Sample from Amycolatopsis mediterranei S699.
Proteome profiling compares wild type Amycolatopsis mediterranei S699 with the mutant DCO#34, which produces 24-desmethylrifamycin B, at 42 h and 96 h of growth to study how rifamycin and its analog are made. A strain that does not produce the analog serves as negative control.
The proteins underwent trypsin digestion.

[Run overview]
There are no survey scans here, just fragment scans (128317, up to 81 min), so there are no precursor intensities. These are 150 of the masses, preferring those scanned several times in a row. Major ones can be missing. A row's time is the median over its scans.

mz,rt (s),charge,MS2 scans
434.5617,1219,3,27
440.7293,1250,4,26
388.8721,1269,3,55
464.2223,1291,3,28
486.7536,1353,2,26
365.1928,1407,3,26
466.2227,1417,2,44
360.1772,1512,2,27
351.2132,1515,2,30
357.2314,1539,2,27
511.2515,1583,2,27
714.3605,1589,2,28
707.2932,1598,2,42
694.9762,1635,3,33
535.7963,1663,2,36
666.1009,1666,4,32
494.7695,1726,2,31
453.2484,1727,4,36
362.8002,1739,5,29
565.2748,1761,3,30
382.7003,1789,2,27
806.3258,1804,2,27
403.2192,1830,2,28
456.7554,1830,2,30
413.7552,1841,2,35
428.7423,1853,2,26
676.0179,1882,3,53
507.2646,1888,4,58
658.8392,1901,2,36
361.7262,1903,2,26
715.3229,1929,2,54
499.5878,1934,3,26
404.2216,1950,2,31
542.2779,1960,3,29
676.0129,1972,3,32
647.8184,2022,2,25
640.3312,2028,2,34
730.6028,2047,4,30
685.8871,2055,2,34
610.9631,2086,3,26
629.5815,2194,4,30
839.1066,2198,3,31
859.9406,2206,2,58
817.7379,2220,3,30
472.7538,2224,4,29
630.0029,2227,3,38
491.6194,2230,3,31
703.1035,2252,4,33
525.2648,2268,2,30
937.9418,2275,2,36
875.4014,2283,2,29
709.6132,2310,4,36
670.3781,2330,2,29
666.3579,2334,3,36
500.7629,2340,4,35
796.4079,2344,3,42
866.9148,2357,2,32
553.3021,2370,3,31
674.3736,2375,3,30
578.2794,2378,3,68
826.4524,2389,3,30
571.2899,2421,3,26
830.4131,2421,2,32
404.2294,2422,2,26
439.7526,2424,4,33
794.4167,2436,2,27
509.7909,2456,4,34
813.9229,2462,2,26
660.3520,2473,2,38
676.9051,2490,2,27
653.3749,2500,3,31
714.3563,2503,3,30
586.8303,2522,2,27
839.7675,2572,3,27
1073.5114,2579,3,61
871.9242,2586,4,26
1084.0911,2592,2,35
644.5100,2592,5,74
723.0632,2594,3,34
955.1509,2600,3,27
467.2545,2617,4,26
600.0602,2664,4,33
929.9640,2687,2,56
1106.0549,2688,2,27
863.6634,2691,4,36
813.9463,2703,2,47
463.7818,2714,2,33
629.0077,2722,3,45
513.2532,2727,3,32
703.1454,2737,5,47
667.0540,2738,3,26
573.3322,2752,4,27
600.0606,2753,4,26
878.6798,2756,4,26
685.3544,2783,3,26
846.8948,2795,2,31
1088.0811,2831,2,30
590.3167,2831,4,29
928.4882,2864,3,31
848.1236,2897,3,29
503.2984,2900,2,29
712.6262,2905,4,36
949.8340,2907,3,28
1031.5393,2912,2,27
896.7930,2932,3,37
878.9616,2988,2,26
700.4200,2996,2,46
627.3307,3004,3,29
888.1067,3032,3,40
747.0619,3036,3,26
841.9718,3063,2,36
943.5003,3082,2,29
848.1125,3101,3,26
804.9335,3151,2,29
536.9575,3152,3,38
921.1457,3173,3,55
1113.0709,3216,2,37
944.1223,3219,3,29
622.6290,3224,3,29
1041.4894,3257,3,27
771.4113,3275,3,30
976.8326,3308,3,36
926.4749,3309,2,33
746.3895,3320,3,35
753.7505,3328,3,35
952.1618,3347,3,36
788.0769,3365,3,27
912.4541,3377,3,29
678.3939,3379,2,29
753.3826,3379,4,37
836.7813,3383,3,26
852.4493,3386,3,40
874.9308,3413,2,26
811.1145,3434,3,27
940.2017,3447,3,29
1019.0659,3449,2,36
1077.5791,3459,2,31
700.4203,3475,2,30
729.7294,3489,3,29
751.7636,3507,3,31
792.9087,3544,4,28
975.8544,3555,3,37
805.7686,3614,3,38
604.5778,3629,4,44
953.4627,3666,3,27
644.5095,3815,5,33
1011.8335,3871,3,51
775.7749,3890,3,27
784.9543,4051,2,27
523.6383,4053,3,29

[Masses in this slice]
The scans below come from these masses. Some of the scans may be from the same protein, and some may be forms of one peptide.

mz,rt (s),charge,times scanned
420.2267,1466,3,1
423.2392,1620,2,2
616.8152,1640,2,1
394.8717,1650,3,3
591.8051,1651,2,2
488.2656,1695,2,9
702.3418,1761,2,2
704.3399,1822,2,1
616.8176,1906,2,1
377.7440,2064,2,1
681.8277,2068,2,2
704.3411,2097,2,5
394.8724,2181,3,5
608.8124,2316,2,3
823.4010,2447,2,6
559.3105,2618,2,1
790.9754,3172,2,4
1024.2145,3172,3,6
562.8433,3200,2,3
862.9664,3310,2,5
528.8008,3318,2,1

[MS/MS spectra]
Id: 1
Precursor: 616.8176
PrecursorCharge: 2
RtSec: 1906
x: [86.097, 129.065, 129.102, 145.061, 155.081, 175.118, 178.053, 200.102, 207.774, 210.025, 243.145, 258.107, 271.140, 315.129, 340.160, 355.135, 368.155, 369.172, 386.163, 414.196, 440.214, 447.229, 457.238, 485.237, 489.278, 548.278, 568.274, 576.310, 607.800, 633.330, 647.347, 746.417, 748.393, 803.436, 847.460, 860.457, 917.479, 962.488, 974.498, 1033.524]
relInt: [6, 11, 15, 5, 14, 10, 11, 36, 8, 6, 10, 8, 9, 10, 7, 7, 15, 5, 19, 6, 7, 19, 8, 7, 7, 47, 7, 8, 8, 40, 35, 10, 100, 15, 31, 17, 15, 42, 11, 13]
Peptide candidates:
  AGAADVTVTGSAGR (prob. 0.99)
Ions assigned:
129.065	b2
145.061	internal GS
175.118	y1
200.102	b3
243.145	a4
258.107	internal AAD
271.140	b4
315.129	internal GAAD
368.155	b5-18
386.163	b5
447.229	y5
457.238	a6
485.237	b6
548.278	y6
568.274	b7-18
647.347	y7
748.393	y8
847.460	y9
962.488	y10
1033.524	y11

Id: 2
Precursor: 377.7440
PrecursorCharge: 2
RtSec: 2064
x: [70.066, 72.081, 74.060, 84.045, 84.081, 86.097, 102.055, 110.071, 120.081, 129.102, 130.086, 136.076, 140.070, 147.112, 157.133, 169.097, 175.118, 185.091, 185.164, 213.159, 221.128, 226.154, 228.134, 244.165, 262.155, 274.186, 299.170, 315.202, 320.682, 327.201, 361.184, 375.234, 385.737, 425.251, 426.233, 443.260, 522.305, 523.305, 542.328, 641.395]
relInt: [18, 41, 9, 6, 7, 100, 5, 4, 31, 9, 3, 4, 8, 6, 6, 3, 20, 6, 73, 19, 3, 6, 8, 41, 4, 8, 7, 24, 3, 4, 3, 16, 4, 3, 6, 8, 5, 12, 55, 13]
Peptide candidates:
  LVVQAPK (prob. 0.99)
Ions assigned:
70.066	imm P
72.081	imm V
84.045	imm Q-17
84.081	imm K-17
86.097	imm L/I
129.102	y1-18
130.086	y1-17
147.112	y1
169.097	internal AP
185.164	a2
213.159	b2
226.154	y2-18
228.134	internal VQ
244.165	y2
299.170	internal VQA
315.202	y3
327.201	internal VVQ
425.251	y4-18
426.233	y4-17
443.260	y4
542.328	y5
641.395	y6

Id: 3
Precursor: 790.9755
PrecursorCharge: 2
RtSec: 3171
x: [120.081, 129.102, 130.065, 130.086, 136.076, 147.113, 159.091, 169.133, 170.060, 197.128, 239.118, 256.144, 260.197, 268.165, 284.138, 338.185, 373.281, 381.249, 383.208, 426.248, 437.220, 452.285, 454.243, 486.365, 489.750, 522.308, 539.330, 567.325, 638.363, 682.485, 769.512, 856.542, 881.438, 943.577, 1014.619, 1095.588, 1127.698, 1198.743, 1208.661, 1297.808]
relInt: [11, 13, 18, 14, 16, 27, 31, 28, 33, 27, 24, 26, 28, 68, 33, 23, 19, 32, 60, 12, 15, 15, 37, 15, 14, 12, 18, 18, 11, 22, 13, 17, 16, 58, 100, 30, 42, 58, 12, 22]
Peptide candidates:
  WPVAIASSSPVILIK (prob. 0.99)
Ions assigned:
129.102	y1-18
130.086	y1-17
147.113	y1
159.091	imm W
169.133	internal PV-28
197.128	internal PV
256.144	a2
260.197	y2
268.165	internal PVA
284.138	b2
373.281	y3
381.249	internal PVAI
383.208	b3
426.248	a4
452.285	internal PVAIA
454.243	b4
486.365	y4
539.330	a5
567.325	b5
638.363	b6
682.485	y6
769.512	y7
856.542	y8
881.438	b9-18
943.577	y9
1014.619	y10
1095.588	b11
1127.698	y11
1198.743	y12
1208.661	b12
1297.808	y13

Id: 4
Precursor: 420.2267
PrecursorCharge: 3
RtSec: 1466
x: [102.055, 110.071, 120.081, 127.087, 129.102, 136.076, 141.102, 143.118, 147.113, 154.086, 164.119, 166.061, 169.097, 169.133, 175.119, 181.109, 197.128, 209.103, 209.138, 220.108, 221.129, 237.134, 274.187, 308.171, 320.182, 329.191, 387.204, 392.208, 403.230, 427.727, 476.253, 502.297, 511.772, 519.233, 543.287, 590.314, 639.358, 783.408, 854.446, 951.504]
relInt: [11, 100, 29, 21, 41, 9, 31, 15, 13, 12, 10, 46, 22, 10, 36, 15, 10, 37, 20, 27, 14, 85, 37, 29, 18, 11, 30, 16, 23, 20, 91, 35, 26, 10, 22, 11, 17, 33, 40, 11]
Peptide candidates:
  VHAPAGSHVEVR (prob. 0.99)
Ions assigned:
102.055	imm E
110.071	imm H
141.102	internal AP-28
169.097	internal AP
175.119	y1
181.109	internal HA-28
209.103	internal HA
209.138	a2
237.134	b2
274.187	y2
308.171	b3
320.182	y5^2
387.204	y11^3
392.208	y7^2
403.230	y3
427.727	y8^2
502.297	y4
511.772	y10^2
639.358	y5
783.408	y7
854.446	y8
951.504	y9

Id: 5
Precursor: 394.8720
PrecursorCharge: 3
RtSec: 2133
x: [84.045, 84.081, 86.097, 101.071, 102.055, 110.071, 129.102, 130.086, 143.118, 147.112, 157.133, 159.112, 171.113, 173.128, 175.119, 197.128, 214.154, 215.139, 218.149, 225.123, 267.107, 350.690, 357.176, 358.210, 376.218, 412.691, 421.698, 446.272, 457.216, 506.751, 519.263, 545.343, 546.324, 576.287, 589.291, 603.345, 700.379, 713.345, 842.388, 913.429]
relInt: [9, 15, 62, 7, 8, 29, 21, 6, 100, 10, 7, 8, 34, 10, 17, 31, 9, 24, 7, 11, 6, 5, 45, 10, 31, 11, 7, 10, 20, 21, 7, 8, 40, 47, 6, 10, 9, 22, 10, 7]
Peptide candidates:
  AVVAEHGGTWR (prob. 0.99)
Ions assigned:
84.045	imm E-18
102.055	imm E
110.071	imm H
143.118	a2
171.113	b2
175.119	y1
267.107	internal EH
357.176	y6^2
412.691	y7-18^2
421.698	y7^2
457.216	y8^2
506.751	y9^2
519.263	y4
576.287	y5
713.345	y6
842.388	y7
913.429	y8

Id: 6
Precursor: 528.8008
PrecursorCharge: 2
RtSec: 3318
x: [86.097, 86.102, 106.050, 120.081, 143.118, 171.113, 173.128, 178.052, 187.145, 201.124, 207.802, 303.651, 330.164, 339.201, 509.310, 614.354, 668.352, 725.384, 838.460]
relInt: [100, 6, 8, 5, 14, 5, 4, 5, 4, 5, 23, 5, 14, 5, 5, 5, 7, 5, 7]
Peptide candidates:
  ITDLPGALGLS (prob. 0.85)
Ions assigned:
86.097	imm L/I
106.050	y1
143.118	internal LG-28
171.113	internal LG
187.145	a2
201.124	y2-18
330.164	b3
339.201	internal LPGA
614.354	y7
668.352	b7
838.460	b9

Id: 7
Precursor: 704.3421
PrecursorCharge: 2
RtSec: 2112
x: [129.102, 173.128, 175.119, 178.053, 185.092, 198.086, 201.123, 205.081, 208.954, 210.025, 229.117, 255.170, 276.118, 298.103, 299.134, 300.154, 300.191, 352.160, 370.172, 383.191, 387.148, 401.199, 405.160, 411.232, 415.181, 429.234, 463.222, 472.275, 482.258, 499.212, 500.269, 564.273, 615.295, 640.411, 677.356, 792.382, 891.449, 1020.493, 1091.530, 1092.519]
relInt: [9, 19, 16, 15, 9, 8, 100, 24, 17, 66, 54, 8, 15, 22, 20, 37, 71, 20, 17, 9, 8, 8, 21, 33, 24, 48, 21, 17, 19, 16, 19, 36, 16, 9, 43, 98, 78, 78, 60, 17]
Peptide candidates:
  GGTTAEVDLTSSGGR (prob. 0.99)
Ions assigned:
175.119	y1
198.086	b3-18
201.123	internal EV-28
229.117	internal EV
276.118	internal TSS
299.134	b4-18
300.154	internal AEV
370.172	b5-18
401.199	internal TAEV
415.181	internal AEVD
429.234	internal VDLT
463.222	y5
499.212	b6-18
564.273	y6
677.356	y7
792.382	y8
891.449	y9
1020.493	y10
1091.530	y11

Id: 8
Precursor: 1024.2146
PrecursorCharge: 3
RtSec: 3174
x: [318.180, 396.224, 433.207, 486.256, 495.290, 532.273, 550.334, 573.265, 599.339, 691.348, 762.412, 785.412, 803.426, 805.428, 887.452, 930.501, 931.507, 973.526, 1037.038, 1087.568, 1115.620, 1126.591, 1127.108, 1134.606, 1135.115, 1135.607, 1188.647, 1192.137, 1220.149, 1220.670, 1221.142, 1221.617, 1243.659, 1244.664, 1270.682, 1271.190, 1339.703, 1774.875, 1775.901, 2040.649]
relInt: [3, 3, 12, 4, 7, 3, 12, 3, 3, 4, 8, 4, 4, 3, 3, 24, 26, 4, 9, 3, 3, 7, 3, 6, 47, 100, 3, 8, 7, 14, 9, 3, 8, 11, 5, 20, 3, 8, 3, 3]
Peptide candidates:
  GFLDVTGLPVGAAVSSEQVGAGKPAPDVYLR (prob. 0.90)
Ions assigned:
318.180	b3
396.224	internal PVGAA
433.207	b4
495.290	internal PVGAAV
532.273	b5
550.334	y4
762.412	y6
785.412	b8-18
803.426	b8
887.452	y17^2
930.501	y8
931.507	y8 isotope
1115.620	y10
1134.606	y23^2

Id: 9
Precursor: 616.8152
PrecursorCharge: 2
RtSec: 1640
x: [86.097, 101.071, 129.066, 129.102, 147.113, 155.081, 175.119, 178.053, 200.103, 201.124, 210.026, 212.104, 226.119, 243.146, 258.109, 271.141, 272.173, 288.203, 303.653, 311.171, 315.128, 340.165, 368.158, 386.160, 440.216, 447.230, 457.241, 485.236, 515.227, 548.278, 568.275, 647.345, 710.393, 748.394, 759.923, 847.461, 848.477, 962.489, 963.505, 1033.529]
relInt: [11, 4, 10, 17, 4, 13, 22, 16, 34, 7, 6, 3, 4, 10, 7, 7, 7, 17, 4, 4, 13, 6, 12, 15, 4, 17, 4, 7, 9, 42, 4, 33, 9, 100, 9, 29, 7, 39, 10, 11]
The same precursor as scan 1, but 4 min earlier. The peaks in common include scan 1's y1, y5, y6, y7, y8, y9, y10 and y11.
Peptide candidates:
  AGAADVTVTGSAGR (prob. 0.99)
Ions assigned:
101.071	a2
129.066	b2
175.119	y1
200.103	b3
201.124	internal VT
243.146	a4
258.109	internal AAD
271.141	b4
315.128	internal GAAD
368.158	b5-18
447.230	y5
457.241	a6
485.236	b6
548.278	y6
568.275	b7-18
647.345	y7
748.394	y8
847.461	y9
962.489	y10
1033.529	y11

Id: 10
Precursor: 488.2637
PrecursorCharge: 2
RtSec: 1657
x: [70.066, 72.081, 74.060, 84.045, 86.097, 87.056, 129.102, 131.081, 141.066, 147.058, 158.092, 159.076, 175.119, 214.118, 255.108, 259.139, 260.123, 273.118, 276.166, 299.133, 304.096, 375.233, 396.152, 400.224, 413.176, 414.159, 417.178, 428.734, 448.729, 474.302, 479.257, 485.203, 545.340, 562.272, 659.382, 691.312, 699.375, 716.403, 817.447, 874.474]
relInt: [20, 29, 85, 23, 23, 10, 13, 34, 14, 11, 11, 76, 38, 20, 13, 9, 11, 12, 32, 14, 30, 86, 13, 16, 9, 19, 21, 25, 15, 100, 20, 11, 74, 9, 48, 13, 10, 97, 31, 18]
Peptide candidates:
  TGTGNAVVTR (prob. 0.99)
Ions assigned:
72.081	imm V
74.060	a1
87.056	imm N
131.081	a2
141.066	b2-18
158.092	y1-17
159.076	b2
175.119	y1
255.108	internal TGN-18
259.139	y2-17
260.123	b3
273.118	internal TGN
276.166	y2
299.133	b4-18
375.233	y3
400.224	y8-18^2
413.176	b5-18
414.159	b5-17
428.734	y9-18^2
474.302	y4
479.257	parent-18^2
485.203	b6-17
545.340	y5
659.382	y6
699.375	y7-17
716.403	y7
817.447	y8
874.474	y9

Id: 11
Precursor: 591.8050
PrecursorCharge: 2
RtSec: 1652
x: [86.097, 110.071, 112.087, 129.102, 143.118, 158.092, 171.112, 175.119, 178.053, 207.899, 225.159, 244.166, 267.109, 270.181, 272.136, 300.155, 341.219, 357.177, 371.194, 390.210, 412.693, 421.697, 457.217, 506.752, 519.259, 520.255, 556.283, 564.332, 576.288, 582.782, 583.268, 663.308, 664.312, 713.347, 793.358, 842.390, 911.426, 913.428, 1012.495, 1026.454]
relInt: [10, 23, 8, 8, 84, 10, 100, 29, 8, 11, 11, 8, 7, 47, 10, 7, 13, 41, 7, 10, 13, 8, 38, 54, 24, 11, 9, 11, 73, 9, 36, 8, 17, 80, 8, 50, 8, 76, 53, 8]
Same neutral mass as scan 5, at another charge, but 8 min earlier. Recurring here: scan 5's y5, y6, y6^2, y7, y7^2, y8, y8^2 and y9^2.
Peptide candidates:
  AVVAEHGGTWR (prob. 0.99)
Ions assigned:
110.071	imm H
112.087	imm R-17
143.118	a2
158.092	y1-17
171.112	b2
175.119	y1
267.109	internal EH
270.181	b3
300.155	internal VAE
341.219	b4
357.177	y6^2
412.693	y7-18^2
421.697	y7^2
457.217	y8^2
506.752	y9^2
556.283	y10^2
576.288	y5
713.347	y6
842.390	y7
913.428	y8
1012.495	y9

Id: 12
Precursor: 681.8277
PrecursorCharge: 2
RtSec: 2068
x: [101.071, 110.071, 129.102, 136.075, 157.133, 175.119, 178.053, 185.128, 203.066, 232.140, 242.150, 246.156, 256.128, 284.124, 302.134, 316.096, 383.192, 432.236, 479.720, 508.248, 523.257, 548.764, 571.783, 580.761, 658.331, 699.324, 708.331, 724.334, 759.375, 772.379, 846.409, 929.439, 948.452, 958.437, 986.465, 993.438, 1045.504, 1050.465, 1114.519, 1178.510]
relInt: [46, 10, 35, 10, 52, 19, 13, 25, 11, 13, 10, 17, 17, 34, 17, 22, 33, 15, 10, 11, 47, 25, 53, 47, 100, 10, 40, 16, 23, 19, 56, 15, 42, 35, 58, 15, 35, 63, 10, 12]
Peptide candidates:
  ALQGM[+15.9949]STPEWAR (prob. 0.99)
Ions assigned:
101.071	imm Q
157.133	a2
175.119	y1
185.128	b2
246.156	y2
432.236	y3
580.761	y10-18^2
658.331	y5
759.375	y6
846.409	y7
986.465	y9-64
993.438	y8
1050.465	y9
1114.519	y10-64
1178.510	y10

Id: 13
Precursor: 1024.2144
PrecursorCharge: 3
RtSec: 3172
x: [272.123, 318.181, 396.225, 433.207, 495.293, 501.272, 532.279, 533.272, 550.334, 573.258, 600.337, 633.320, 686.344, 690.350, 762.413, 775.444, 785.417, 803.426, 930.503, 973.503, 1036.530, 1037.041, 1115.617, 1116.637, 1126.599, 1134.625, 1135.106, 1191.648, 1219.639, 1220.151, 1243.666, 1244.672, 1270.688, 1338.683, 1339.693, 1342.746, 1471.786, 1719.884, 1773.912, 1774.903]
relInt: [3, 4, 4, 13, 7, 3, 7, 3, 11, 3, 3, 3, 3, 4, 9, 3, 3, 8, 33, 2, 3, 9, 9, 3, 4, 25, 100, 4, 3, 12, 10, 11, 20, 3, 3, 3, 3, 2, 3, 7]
The same precursor as scan 8 and at about the same time. The peaks in common include scan 8's b3, b4, b5, b8, y4, y6, y8 and y10.
Peptide candidates:
  GFLDVTGLPVGAAVSSEQVGAGKPAPDVYLR (prob. 0.99)
Ions assigned:
318.181	b3
396.225	internal PVGAA
433.207	b4
495.293	internal PVGAAV
532.279	b5
550.334	y4
633.320	b6
690.350	b7
762.413	y6
785.417	b8-18
803.426	b8
930.503	y8
1036.530	y21^2
1115.617	y10
1219.639	y25^2
1243.666	y12
1244.672	y12 isotope
1342.746	y13
1471.786	b16
1773.912	y17

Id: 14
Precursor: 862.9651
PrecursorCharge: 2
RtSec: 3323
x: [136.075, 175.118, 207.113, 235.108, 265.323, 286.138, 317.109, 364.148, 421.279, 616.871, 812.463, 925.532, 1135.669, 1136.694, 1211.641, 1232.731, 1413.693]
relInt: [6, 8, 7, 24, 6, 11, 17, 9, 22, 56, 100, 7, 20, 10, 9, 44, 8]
Peptide candidates:
  YAEEPPLIPGAVDVVR (prob. 0.90)
Ions assigned:
136.075	imm Y
175.118	y1
207.113	a2
235.108	b2
286.138	internal AVD
364.148	b3
421.279	internal PPLI
616.871	y12^2
812.463	y8
925.532	y9
1135.669	y11
1232.731	y12

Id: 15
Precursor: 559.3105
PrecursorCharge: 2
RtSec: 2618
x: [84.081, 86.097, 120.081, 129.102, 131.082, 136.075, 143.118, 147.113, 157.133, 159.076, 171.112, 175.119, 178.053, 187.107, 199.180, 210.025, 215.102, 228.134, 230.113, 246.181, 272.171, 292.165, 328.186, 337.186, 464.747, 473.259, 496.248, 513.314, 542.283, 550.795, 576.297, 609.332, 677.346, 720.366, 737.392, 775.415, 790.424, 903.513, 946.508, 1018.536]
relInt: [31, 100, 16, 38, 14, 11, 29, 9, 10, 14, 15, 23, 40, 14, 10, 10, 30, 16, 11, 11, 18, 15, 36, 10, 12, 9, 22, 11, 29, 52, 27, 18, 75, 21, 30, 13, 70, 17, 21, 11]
Peptide candidates:
  VDLLTGSGEVK (prob. 0.99)
Ions assigned:
84.081	imm K-17
86.097	imm L/I
129.102	y1-18
131.082	internal TG-28
147.113	y1
159.076	internal TG
187.107	a2
215.102	b2
246.181	y2
328.186	b3
550.795	parent-17^2
576.297	y6
677.346	y7
790.424	y8
903.513	y9
1018.536	y10

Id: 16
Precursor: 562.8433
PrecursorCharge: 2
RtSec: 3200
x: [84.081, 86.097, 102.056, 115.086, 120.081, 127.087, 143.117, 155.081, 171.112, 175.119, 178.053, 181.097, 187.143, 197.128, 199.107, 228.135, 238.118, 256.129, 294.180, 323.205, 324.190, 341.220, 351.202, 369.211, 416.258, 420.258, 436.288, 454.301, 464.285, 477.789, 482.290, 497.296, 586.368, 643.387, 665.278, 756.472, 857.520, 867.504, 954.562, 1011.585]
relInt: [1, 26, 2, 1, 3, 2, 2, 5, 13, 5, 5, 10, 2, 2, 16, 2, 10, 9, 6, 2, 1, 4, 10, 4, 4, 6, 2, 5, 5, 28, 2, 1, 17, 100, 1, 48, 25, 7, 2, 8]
Peptide candidates:
  LGPTLGGLQLR (prob. 0.99)
Ions assigned:
86.097	imm L/I
127.087	internal GP-28
143.117	a2
155.081	internal GP
171.112	b2
175.119	y1
181.097	internal PT-18
199.107	internal PT
228.135	internal LGG
238.118	internal GPT-18
256.129	internal GPT
341.220	a4
351.202	b4-18
369.211	b4
416.258	y3
420.258	y8-18^2
454.301	a5
464.285	b5-18
477.789	y9^2
482.290	b5
497.296	y10-18^2
586.368	y5
643.387	y6
756.472	y7
857.520	y8
954.562	y9
1011.585	y10

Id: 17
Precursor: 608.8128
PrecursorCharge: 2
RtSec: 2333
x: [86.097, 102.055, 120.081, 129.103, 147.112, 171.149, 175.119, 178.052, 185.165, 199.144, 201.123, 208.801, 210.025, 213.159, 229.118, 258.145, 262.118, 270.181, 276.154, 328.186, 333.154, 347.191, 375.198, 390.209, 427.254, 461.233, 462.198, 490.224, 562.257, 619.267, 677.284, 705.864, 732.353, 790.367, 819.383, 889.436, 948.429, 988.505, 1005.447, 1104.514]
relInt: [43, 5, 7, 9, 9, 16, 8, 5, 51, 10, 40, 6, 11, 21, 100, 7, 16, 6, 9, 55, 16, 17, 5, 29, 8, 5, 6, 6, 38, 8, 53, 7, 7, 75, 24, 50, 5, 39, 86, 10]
Peptide candidates:
  VEVVLDGDSGAR (prob. 0.99)
Ions assigned:
86.097	imm L/I
102.055	imm E
171.149	internal VV-28
175.119	y1
199.144	internal VV
201.123	a2
229.118	b2
328.186	b3
390.209	y4
427.254	b4
562.257	y6
677.284	y7
790.367	y8
889.436	y9
988.505	y10
Probable second peptide in the scan: IVGESLEDEAR [z=2] - b2 213.159, b3 270.181, y3 375.198, y4 490.224, y5 619.267, y6 732.353, y7 819.383, y8 948.429, y9 1005.447, y10 1104.514

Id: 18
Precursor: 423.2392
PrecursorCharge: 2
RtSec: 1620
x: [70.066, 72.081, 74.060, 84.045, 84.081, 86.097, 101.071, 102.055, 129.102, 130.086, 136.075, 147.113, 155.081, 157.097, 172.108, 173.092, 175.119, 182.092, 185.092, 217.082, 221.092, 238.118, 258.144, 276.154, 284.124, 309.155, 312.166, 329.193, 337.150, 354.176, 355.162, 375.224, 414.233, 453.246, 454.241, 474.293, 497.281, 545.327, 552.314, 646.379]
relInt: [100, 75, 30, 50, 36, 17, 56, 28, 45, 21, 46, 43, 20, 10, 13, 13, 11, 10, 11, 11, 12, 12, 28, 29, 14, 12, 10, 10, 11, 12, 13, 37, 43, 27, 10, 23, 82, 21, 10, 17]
Peptide candidates:
  QATAVVEK (prob. 0.99)
Ions assigned:
72.081	imm V
74.060	imm T
84.045	imm E-18
84.081	imm K-17
101.071	a1
102.055	imm E
129.102	y1-18
130.086	y1-17
147.113	y1
155.081	internal AT-18
172.108	a2
173.092	internal AT
182.092	b2-18
258.144	y2-18
276.154	y2
284.124	b3-17
354.176	b4-18
355.162	b4-17
375.224	y3
414.233	parent-18^2
453.246	b5-18
474.293	y4
545.327	y5
552.314	b6-18
646.379	y6

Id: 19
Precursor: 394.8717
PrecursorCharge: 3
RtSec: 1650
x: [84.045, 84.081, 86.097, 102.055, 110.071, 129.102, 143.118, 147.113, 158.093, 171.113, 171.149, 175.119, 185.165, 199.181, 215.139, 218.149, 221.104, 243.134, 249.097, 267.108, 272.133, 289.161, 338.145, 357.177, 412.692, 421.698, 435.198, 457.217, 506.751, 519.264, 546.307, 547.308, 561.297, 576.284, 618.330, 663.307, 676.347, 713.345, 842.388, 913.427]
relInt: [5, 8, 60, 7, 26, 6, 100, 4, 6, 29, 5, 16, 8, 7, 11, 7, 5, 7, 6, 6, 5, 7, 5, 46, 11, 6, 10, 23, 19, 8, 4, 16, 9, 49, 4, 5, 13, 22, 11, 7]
The same precursor as scan 5, but 8 min earlier. The peaks in common include scan 5's y5, y6, y6^2, y7, y7^2, y8, y8^2 and y9^2.
Peptide candidates:
  AVVAEHGGTWR (prob. 0.99)
Ions assigned:
84.045	imm E-18
102.055	imm E
110.071	imm H
143.118	a2
158.093	y1-17
171.113	b2
175.119	y1
249.097	internal EH-18
267.108	internal EH
338.145	internal AEH
357.177	y6^2
412.692	y7-18^2
421.698	y7^2
457.217	y8^2
506.751	y9^2
519.264	y4
576.284	y5
713.345	y6
842.388	y7
913.427	y8

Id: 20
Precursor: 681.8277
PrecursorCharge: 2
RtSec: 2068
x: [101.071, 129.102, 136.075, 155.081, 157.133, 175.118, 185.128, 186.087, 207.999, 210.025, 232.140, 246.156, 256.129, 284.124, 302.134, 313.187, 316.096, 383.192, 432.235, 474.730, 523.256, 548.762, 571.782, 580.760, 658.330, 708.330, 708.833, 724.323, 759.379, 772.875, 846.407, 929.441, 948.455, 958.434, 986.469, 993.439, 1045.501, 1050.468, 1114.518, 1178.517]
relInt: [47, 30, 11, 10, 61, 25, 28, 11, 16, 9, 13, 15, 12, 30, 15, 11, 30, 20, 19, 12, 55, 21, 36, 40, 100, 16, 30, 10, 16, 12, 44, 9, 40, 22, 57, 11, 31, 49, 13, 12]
Same precursor as scan 12 and at about the same time. Shared peaks include that scan's y2, y3, y5, y6, y7, y8, y9 and y10.
Peptide candidates:
  ALQGM[+15.9949]STPEWAR (prob. 0.99)
Ions assigned:
101.071	imm Q
157.133	a2
175.118	y1
185.128	b2
186.087	internal QG
246.156	y2
313.187	b3
432.235	y3
580.760	y10-18^2
658.330	y5
759.379	y6
846.407	y7
929.441	y8-64
986.469	y9-64
993.439	y8
1050.468	y9
1178.517	y10

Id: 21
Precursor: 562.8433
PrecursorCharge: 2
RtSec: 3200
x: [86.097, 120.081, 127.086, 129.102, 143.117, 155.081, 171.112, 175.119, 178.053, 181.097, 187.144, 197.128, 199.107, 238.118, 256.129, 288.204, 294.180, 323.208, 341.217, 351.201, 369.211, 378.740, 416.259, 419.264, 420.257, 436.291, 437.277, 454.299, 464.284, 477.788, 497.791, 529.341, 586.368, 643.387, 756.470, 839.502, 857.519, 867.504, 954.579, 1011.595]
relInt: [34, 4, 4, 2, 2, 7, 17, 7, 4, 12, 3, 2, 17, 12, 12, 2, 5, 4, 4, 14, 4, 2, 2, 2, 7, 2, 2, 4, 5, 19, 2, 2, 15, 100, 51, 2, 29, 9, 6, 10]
Same precursor as scan 16 and at about the same time. Recurring here: that scan's y3, y5, y6, y7, y8, y9, y9^2 and y10.
Peptide candidates:
  LGPTLGGLQLR (prob. 0.99)
Ions assigned:
86.097	imm L/I
127.086	internal GP-28
143.117	a2
155.081	internal GP
171.112	b2
175.119	y1
181.097	internal PT-18
199.107	internal PT
238.118	internal GPT-18
256.129	internal GPT
288.204	y2
341.217	a4
351.201	b4-18
369.211	b4
378.740	y7^2
416.259	y3
420.257	y8-18^2
464.284	b5-18
477.788	y9^2
497.791	y10-17^2
529.341	y4
586.368	y5
643.387	y6
756.470	y7
839.502	y8-18
857.519	y8
954.579	y9
1011.595	y10

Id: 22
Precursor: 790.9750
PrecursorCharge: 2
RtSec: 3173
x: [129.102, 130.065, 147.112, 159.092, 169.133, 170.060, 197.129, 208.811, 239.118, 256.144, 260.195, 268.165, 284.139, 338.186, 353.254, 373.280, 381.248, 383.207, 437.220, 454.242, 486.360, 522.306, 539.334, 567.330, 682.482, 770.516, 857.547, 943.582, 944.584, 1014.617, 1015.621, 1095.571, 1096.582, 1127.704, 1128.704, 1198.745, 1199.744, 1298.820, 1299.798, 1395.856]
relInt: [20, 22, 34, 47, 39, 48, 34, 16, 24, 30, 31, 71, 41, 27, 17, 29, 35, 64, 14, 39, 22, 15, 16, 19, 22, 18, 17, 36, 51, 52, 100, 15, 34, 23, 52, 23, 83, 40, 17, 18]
Same precursor as scan 3 and at about the same time. Shared peaks include scan 3's y2, y3, y4, y6, y9, y10, y11 and y12.
Peptide candidates:
  WPVAIASSSPVILIK (prob. 0.99)
Ions assigned:
129.102	y1-18
147.112	y1
159.092	imm W
256.144	a2
260.195	y2
268.165	internal PVA
284.139	b2
373.280	y3
381.248	internal PVAI
383.207	b3
454.242	b4
486.360	y4
539.334	a5
567.330	b5
682.482	y6
943.582	y9
1014.617	y10
1095.571	b11
1127.704	y11
1198.745	y12

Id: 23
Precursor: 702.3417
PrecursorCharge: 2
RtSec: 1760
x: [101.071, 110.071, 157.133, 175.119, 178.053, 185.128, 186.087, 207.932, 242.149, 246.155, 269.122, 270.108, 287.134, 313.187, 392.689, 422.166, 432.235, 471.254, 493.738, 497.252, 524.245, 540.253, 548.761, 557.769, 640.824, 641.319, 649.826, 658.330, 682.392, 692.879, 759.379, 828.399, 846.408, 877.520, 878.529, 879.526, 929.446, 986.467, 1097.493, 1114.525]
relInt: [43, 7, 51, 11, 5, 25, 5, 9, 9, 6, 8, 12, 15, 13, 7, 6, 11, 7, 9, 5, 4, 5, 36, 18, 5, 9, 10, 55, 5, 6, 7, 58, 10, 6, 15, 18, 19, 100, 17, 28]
Compared with scan 12, the neutral mass is about 41.03 Da heavier. Shared peaks include that scan's b2, y1, y2, y3, y5, y6 and y7.
Peptide candidates:
  ALQGM[+57.0215]STPEWAR (prob. 0.70)
Ions assigned:
101.071	imm Q
157.133	a2
175.119	y1
185.128	b2
246.155	y2
313.187	b3
432.235	y3
658.330	y5
759.379	y6
828.399	y7-18
846.408	y7

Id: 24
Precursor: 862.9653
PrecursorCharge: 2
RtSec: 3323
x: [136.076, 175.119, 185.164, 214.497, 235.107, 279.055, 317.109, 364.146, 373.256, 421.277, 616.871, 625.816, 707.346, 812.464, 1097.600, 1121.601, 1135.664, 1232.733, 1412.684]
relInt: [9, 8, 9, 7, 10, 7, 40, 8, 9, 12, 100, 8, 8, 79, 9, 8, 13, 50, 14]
Same precursor as scan 14 and at about the same time. Shared peaks include that scan's b2, b3, y1, y8, y12 and y12^2.
Peptide candidates:
  YAEEPPLIPGAVDVVR (prob. 0.90)
Ions assigned:
136.076	imm Y
175.119	y1
235.107	b2
364.146	b3
373.256	y3
616.871	y12^2
812.464	y8
1232.733	y12

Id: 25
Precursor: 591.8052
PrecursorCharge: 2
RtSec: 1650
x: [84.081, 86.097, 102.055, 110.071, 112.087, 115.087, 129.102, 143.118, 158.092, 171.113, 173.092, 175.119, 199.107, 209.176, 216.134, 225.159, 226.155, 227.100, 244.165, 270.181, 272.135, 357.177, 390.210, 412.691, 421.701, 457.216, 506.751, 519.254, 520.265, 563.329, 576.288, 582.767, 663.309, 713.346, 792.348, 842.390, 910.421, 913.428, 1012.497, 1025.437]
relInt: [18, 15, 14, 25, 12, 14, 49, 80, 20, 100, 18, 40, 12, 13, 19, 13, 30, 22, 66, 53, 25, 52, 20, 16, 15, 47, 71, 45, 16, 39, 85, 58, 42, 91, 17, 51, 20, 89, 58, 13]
The same precursor as scan 11 and at about the same time. Recurring here: scan 11's y6, y6^2, y7, y7^2, y8, y8^2, y9 and y9^2.
Peptide candidates:
  AVVAEHGGTWR (prob. 0.99)
Ions assigned:
102.055	imm E
110.071	imm H
112.087	imm R-17
143.118	a2
158.092	y1-17
171.113	b2
175.119	y1
270.181	b3
357.177	y6^2
412.691	y7-18^2
421.701	y7^2
457.216	y8^2
506.751	y9^2
576.288	y5
713.346	y6
842.390	y7
913.428	y8
1012.497	y9
Probable second peptide in the scan: RDYLDETGGR [z=2] - b2 272.135, y4 390.210, y5 519.254, b5 663.309, b6 792.348, y8 910.421

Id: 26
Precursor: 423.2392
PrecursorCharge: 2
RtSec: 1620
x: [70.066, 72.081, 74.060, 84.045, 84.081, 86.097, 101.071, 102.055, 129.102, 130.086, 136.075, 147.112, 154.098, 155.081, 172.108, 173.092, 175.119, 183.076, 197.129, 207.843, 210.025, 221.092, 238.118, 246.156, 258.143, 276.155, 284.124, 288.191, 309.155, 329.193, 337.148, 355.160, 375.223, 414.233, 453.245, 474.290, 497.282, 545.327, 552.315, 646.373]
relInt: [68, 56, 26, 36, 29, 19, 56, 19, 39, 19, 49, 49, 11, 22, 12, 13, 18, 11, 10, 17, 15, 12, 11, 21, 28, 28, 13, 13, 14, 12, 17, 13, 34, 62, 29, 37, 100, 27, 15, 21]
Same precursor as scan 18 and at about the same time. Recurring here: scan 18's y1, y2, y3, y4, y5 and y6.
Peptide candidates:
  QATAVVEK (prob. 0.99)
Ions assigned:
72.081	imm V
74.060	imm T
84.045	imm E-18
84.081	imm K-17
101.071	a1
102.055	imm E
129.102	y1-18
130.086	y1-17
147.112	y1
155.081	internal AT-18
172.108	a2
173.092	internal AT
183.076	b2-17
258.143	y2-18
276.155	y2
284.124	b3-17
355.160	b4-17
375.223	y3
414.233	parent-18^2
453.245	b5-18
474.290	y4
545.327	y5
552.315	b6-18
646.373	y6

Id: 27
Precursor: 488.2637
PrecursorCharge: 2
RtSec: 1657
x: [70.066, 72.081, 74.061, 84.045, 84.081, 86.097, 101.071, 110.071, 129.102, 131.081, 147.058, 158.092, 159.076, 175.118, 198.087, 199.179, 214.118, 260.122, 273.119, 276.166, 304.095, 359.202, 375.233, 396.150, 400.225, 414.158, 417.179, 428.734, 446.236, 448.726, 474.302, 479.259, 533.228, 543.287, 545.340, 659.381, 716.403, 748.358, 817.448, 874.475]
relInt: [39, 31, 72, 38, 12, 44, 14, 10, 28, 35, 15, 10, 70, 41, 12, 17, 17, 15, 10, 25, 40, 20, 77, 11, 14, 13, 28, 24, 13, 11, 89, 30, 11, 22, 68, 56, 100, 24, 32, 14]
The same precursor as scan 10 and at about the same time. The peaks in common include scan 10's y2, y3, y4, y5, y6, y7, y8 and y9.
Peptide candidates:
  TGTGNAVVTR (prob. 0.99)
Ions assigned:
72.081	imm V
74.061	a1
131.081	a2
158.092	y1-17
159.076	b2
175.118	y1
260.122	b3
273.119	internal TGN
276.166	y2
375.233	y3
400.225	y8-18^2
414.158	b5-17
428.734	y9-18^2
474.302	y4
479.259	parent-18^2
545.340	y5
659.381	y6
716.403	y7
817.448	y8
874.475	y9

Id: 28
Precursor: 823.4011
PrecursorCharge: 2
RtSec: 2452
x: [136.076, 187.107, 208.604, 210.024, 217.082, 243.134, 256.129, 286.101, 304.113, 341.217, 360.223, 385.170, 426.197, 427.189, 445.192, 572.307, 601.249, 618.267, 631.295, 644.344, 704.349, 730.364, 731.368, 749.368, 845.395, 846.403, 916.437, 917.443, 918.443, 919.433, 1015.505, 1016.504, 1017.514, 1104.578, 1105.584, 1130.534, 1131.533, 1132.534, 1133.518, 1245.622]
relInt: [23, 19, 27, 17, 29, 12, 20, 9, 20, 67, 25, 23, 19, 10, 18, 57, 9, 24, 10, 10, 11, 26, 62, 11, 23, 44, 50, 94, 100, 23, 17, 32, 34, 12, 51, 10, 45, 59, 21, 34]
Peptide candidates:
  VSSELDVADSAPDGGVK (prob. 0.99)
Ions assigned:
187.107	b2
256.129	b3-18
304.113	internal SSE
360.223	y4
385.170	b4-18
426.197	internal PDGGV
445.192	internal SELD
572.307	y6
631.295	b6
730.364	b7
845.395	y9
916.437	b9
1015.505	y11
1130.534	y12

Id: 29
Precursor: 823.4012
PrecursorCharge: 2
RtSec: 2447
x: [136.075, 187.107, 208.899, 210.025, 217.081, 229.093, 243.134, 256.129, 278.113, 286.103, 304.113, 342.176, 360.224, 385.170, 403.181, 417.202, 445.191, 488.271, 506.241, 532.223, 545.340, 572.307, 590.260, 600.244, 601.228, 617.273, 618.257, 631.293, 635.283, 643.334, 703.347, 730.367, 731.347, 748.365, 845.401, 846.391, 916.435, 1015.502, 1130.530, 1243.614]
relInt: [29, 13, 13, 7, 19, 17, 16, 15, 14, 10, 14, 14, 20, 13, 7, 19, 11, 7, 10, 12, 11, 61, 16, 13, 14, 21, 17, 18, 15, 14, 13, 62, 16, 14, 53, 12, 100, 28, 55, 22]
The same precursor as scan 28 and at about the same time. Recurring here: that scan's b6, b7, b9, y4, y6, y9, y11 and y12.
Peptide candidates:
  VSSELDVADSAPDGGVK (prob. 0.99)
Ions assigned:
187.107	b2
217.081	internal SE
243.134	internal EL
256.129	b3-18
286.103	internal SSE-18
304.113	internal SSE
360.224	y4
385.170	b4-18
403.181	b4
445.191	internal SELD
572.307	y6
631.293	b6
643.334	y7
730.367	b7
845.401	y9
916.435	b9
1015.502	y11
1130.530	y12
1243.614	y13

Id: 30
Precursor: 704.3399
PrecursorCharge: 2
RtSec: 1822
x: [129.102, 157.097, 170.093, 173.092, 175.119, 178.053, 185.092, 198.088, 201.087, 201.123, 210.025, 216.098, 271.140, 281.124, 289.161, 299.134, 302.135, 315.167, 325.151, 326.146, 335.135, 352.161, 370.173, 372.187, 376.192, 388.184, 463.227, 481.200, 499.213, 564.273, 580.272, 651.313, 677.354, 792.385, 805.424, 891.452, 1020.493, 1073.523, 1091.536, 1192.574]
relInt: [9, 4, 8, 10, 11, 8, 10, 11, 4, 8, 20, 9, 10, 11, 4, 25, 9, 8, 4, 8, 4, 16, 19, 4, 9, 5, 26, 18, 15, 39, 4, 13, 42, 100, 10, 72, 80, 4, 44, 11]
The same precursor as scan 7, but 5 min earlier. Shared peaks include scan 7's y1, y5, y6, y7, y8, y9, y10 and y11.
Peptide candidates:
  GGTTAEVDLTSSGGR (prob. 0.99)
Ions assigned:
173.092	internal TA
175.119	y1
198.088	b3-18
201.087	internal AE
216.098	b3
289.161	y3
299.134	b4-18
302.135	internal TAE
370.173	b5-18
376.192	y4
388.184	b5
463.227	y5
499.213	b6-18
564.273	y6
677.354	y7
792.385	y8
891.452	y9
1020.493	y10
1073.523	y11-18
1091.536	y11
1192.574	y12

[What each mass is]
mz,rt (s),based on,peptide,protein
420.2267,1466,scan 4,VHAPAGSHVEVR,DUF4097 domain-containing protein (A0A9R0P267)
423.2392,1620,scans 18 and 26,QATAVVEK,HAD family hydrolase (A0A9R0UG05)
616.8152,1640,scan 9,AGAADVTVTGSAGR,DUF4097 domain-containing protein (A0A9R0P267)
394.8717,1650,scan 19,AVVAEHGGTWR,HAD family hydrolase (A0A9R0UG05)
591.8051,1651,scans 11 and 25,AVVAEHGGTWR,HAD family hydrolase (A0A9R0UG05)
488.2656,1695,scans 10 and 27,TGTGNAVVTR,DUF4097 domain-containing protein (A0A9R0P267)
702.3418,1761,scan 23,ALQGM[+57.0215]STPEWAR (uncertain),"HAD family hydrolase (A0A9R0UG05), if the peptide is right"
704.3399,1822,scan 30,GGTTAEVDLTSSGGR,DUF4097 domain-containing protein (A0A9R0P267)
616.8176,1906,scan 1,AGAADVTVTGSAGR,DUF4097 domain-containing protein (A0A9R0P267)
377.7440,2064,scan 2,LVVQAPK,DUF4097 domain-containing protein (A0A9R0P267)
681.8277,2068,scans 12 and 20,ALQGM[+15.9949]STPEWAR,HAD family hydrolase (A0A9R0UG05)
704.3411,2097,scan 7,GGTTAEVDLTSSGGR,DUF4097 domain-containing protein (A0A9R0P267)
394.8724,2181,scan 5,AVVAEHGGTWR,HAD family hydrolase (A0A9R0UG05)
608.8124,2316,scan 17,VEVVLDGDSGAR,DUF4097 domain-containing protein (A0A9R0P267)
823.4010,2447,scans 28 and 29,VSSELDVADSAPDGGVK,DUF4097 domain-containing protein (A0A9R0P267)
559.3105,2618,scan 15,VDLLTGSGEVK,DUF4097 domain-containing protein (A0A9R0P267)
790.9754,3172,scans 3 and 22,WPVAIASSSPVILIK,HAD family hydrolase (A0A9R0UG05)
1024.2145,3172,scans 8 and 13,GFLDVTGLPVGAAVSSEQVGAGKPAPDVYLR,HAD family hydrolase (A0A9R0UG05)
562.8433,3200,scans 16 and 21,LGPTLGGLQLR,DUF4097 domain-containing protein (A0A9R0P267)
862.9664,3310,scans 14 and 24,YAEEPPLIPGAVDVVR,HAD family hydrolase (A0A9R0UG05)
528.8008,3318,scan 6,ITDLPGALGLS,HAD family hydrolase (A0A9R0UG05)

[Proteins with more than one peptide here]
- Scans 1, 2, 4, 7, 9, 10, 15, 16, 17, 21, 27, 28, 29 and 30: 9 peptides of DUF4097 domain-containing protein (RAM_32345, A0A9R0P267). These scans cover residues 39-50, 106-112, 125-161, 180-190, 257-288 and 295-304 of its 307 residues.
- Scans 3, 5, 6, 8, 11, 12, 13, 14, 18, 19, 20, 22, 24, 25 and 26: 7 peptides of HAD family hydrolase (RAM_47595, A0A9R0UG05). These scans cover residues 25-35, 41-52, 79-94, 100-145 and 194-212 of its 212 residues. Scan 23 may belong here too.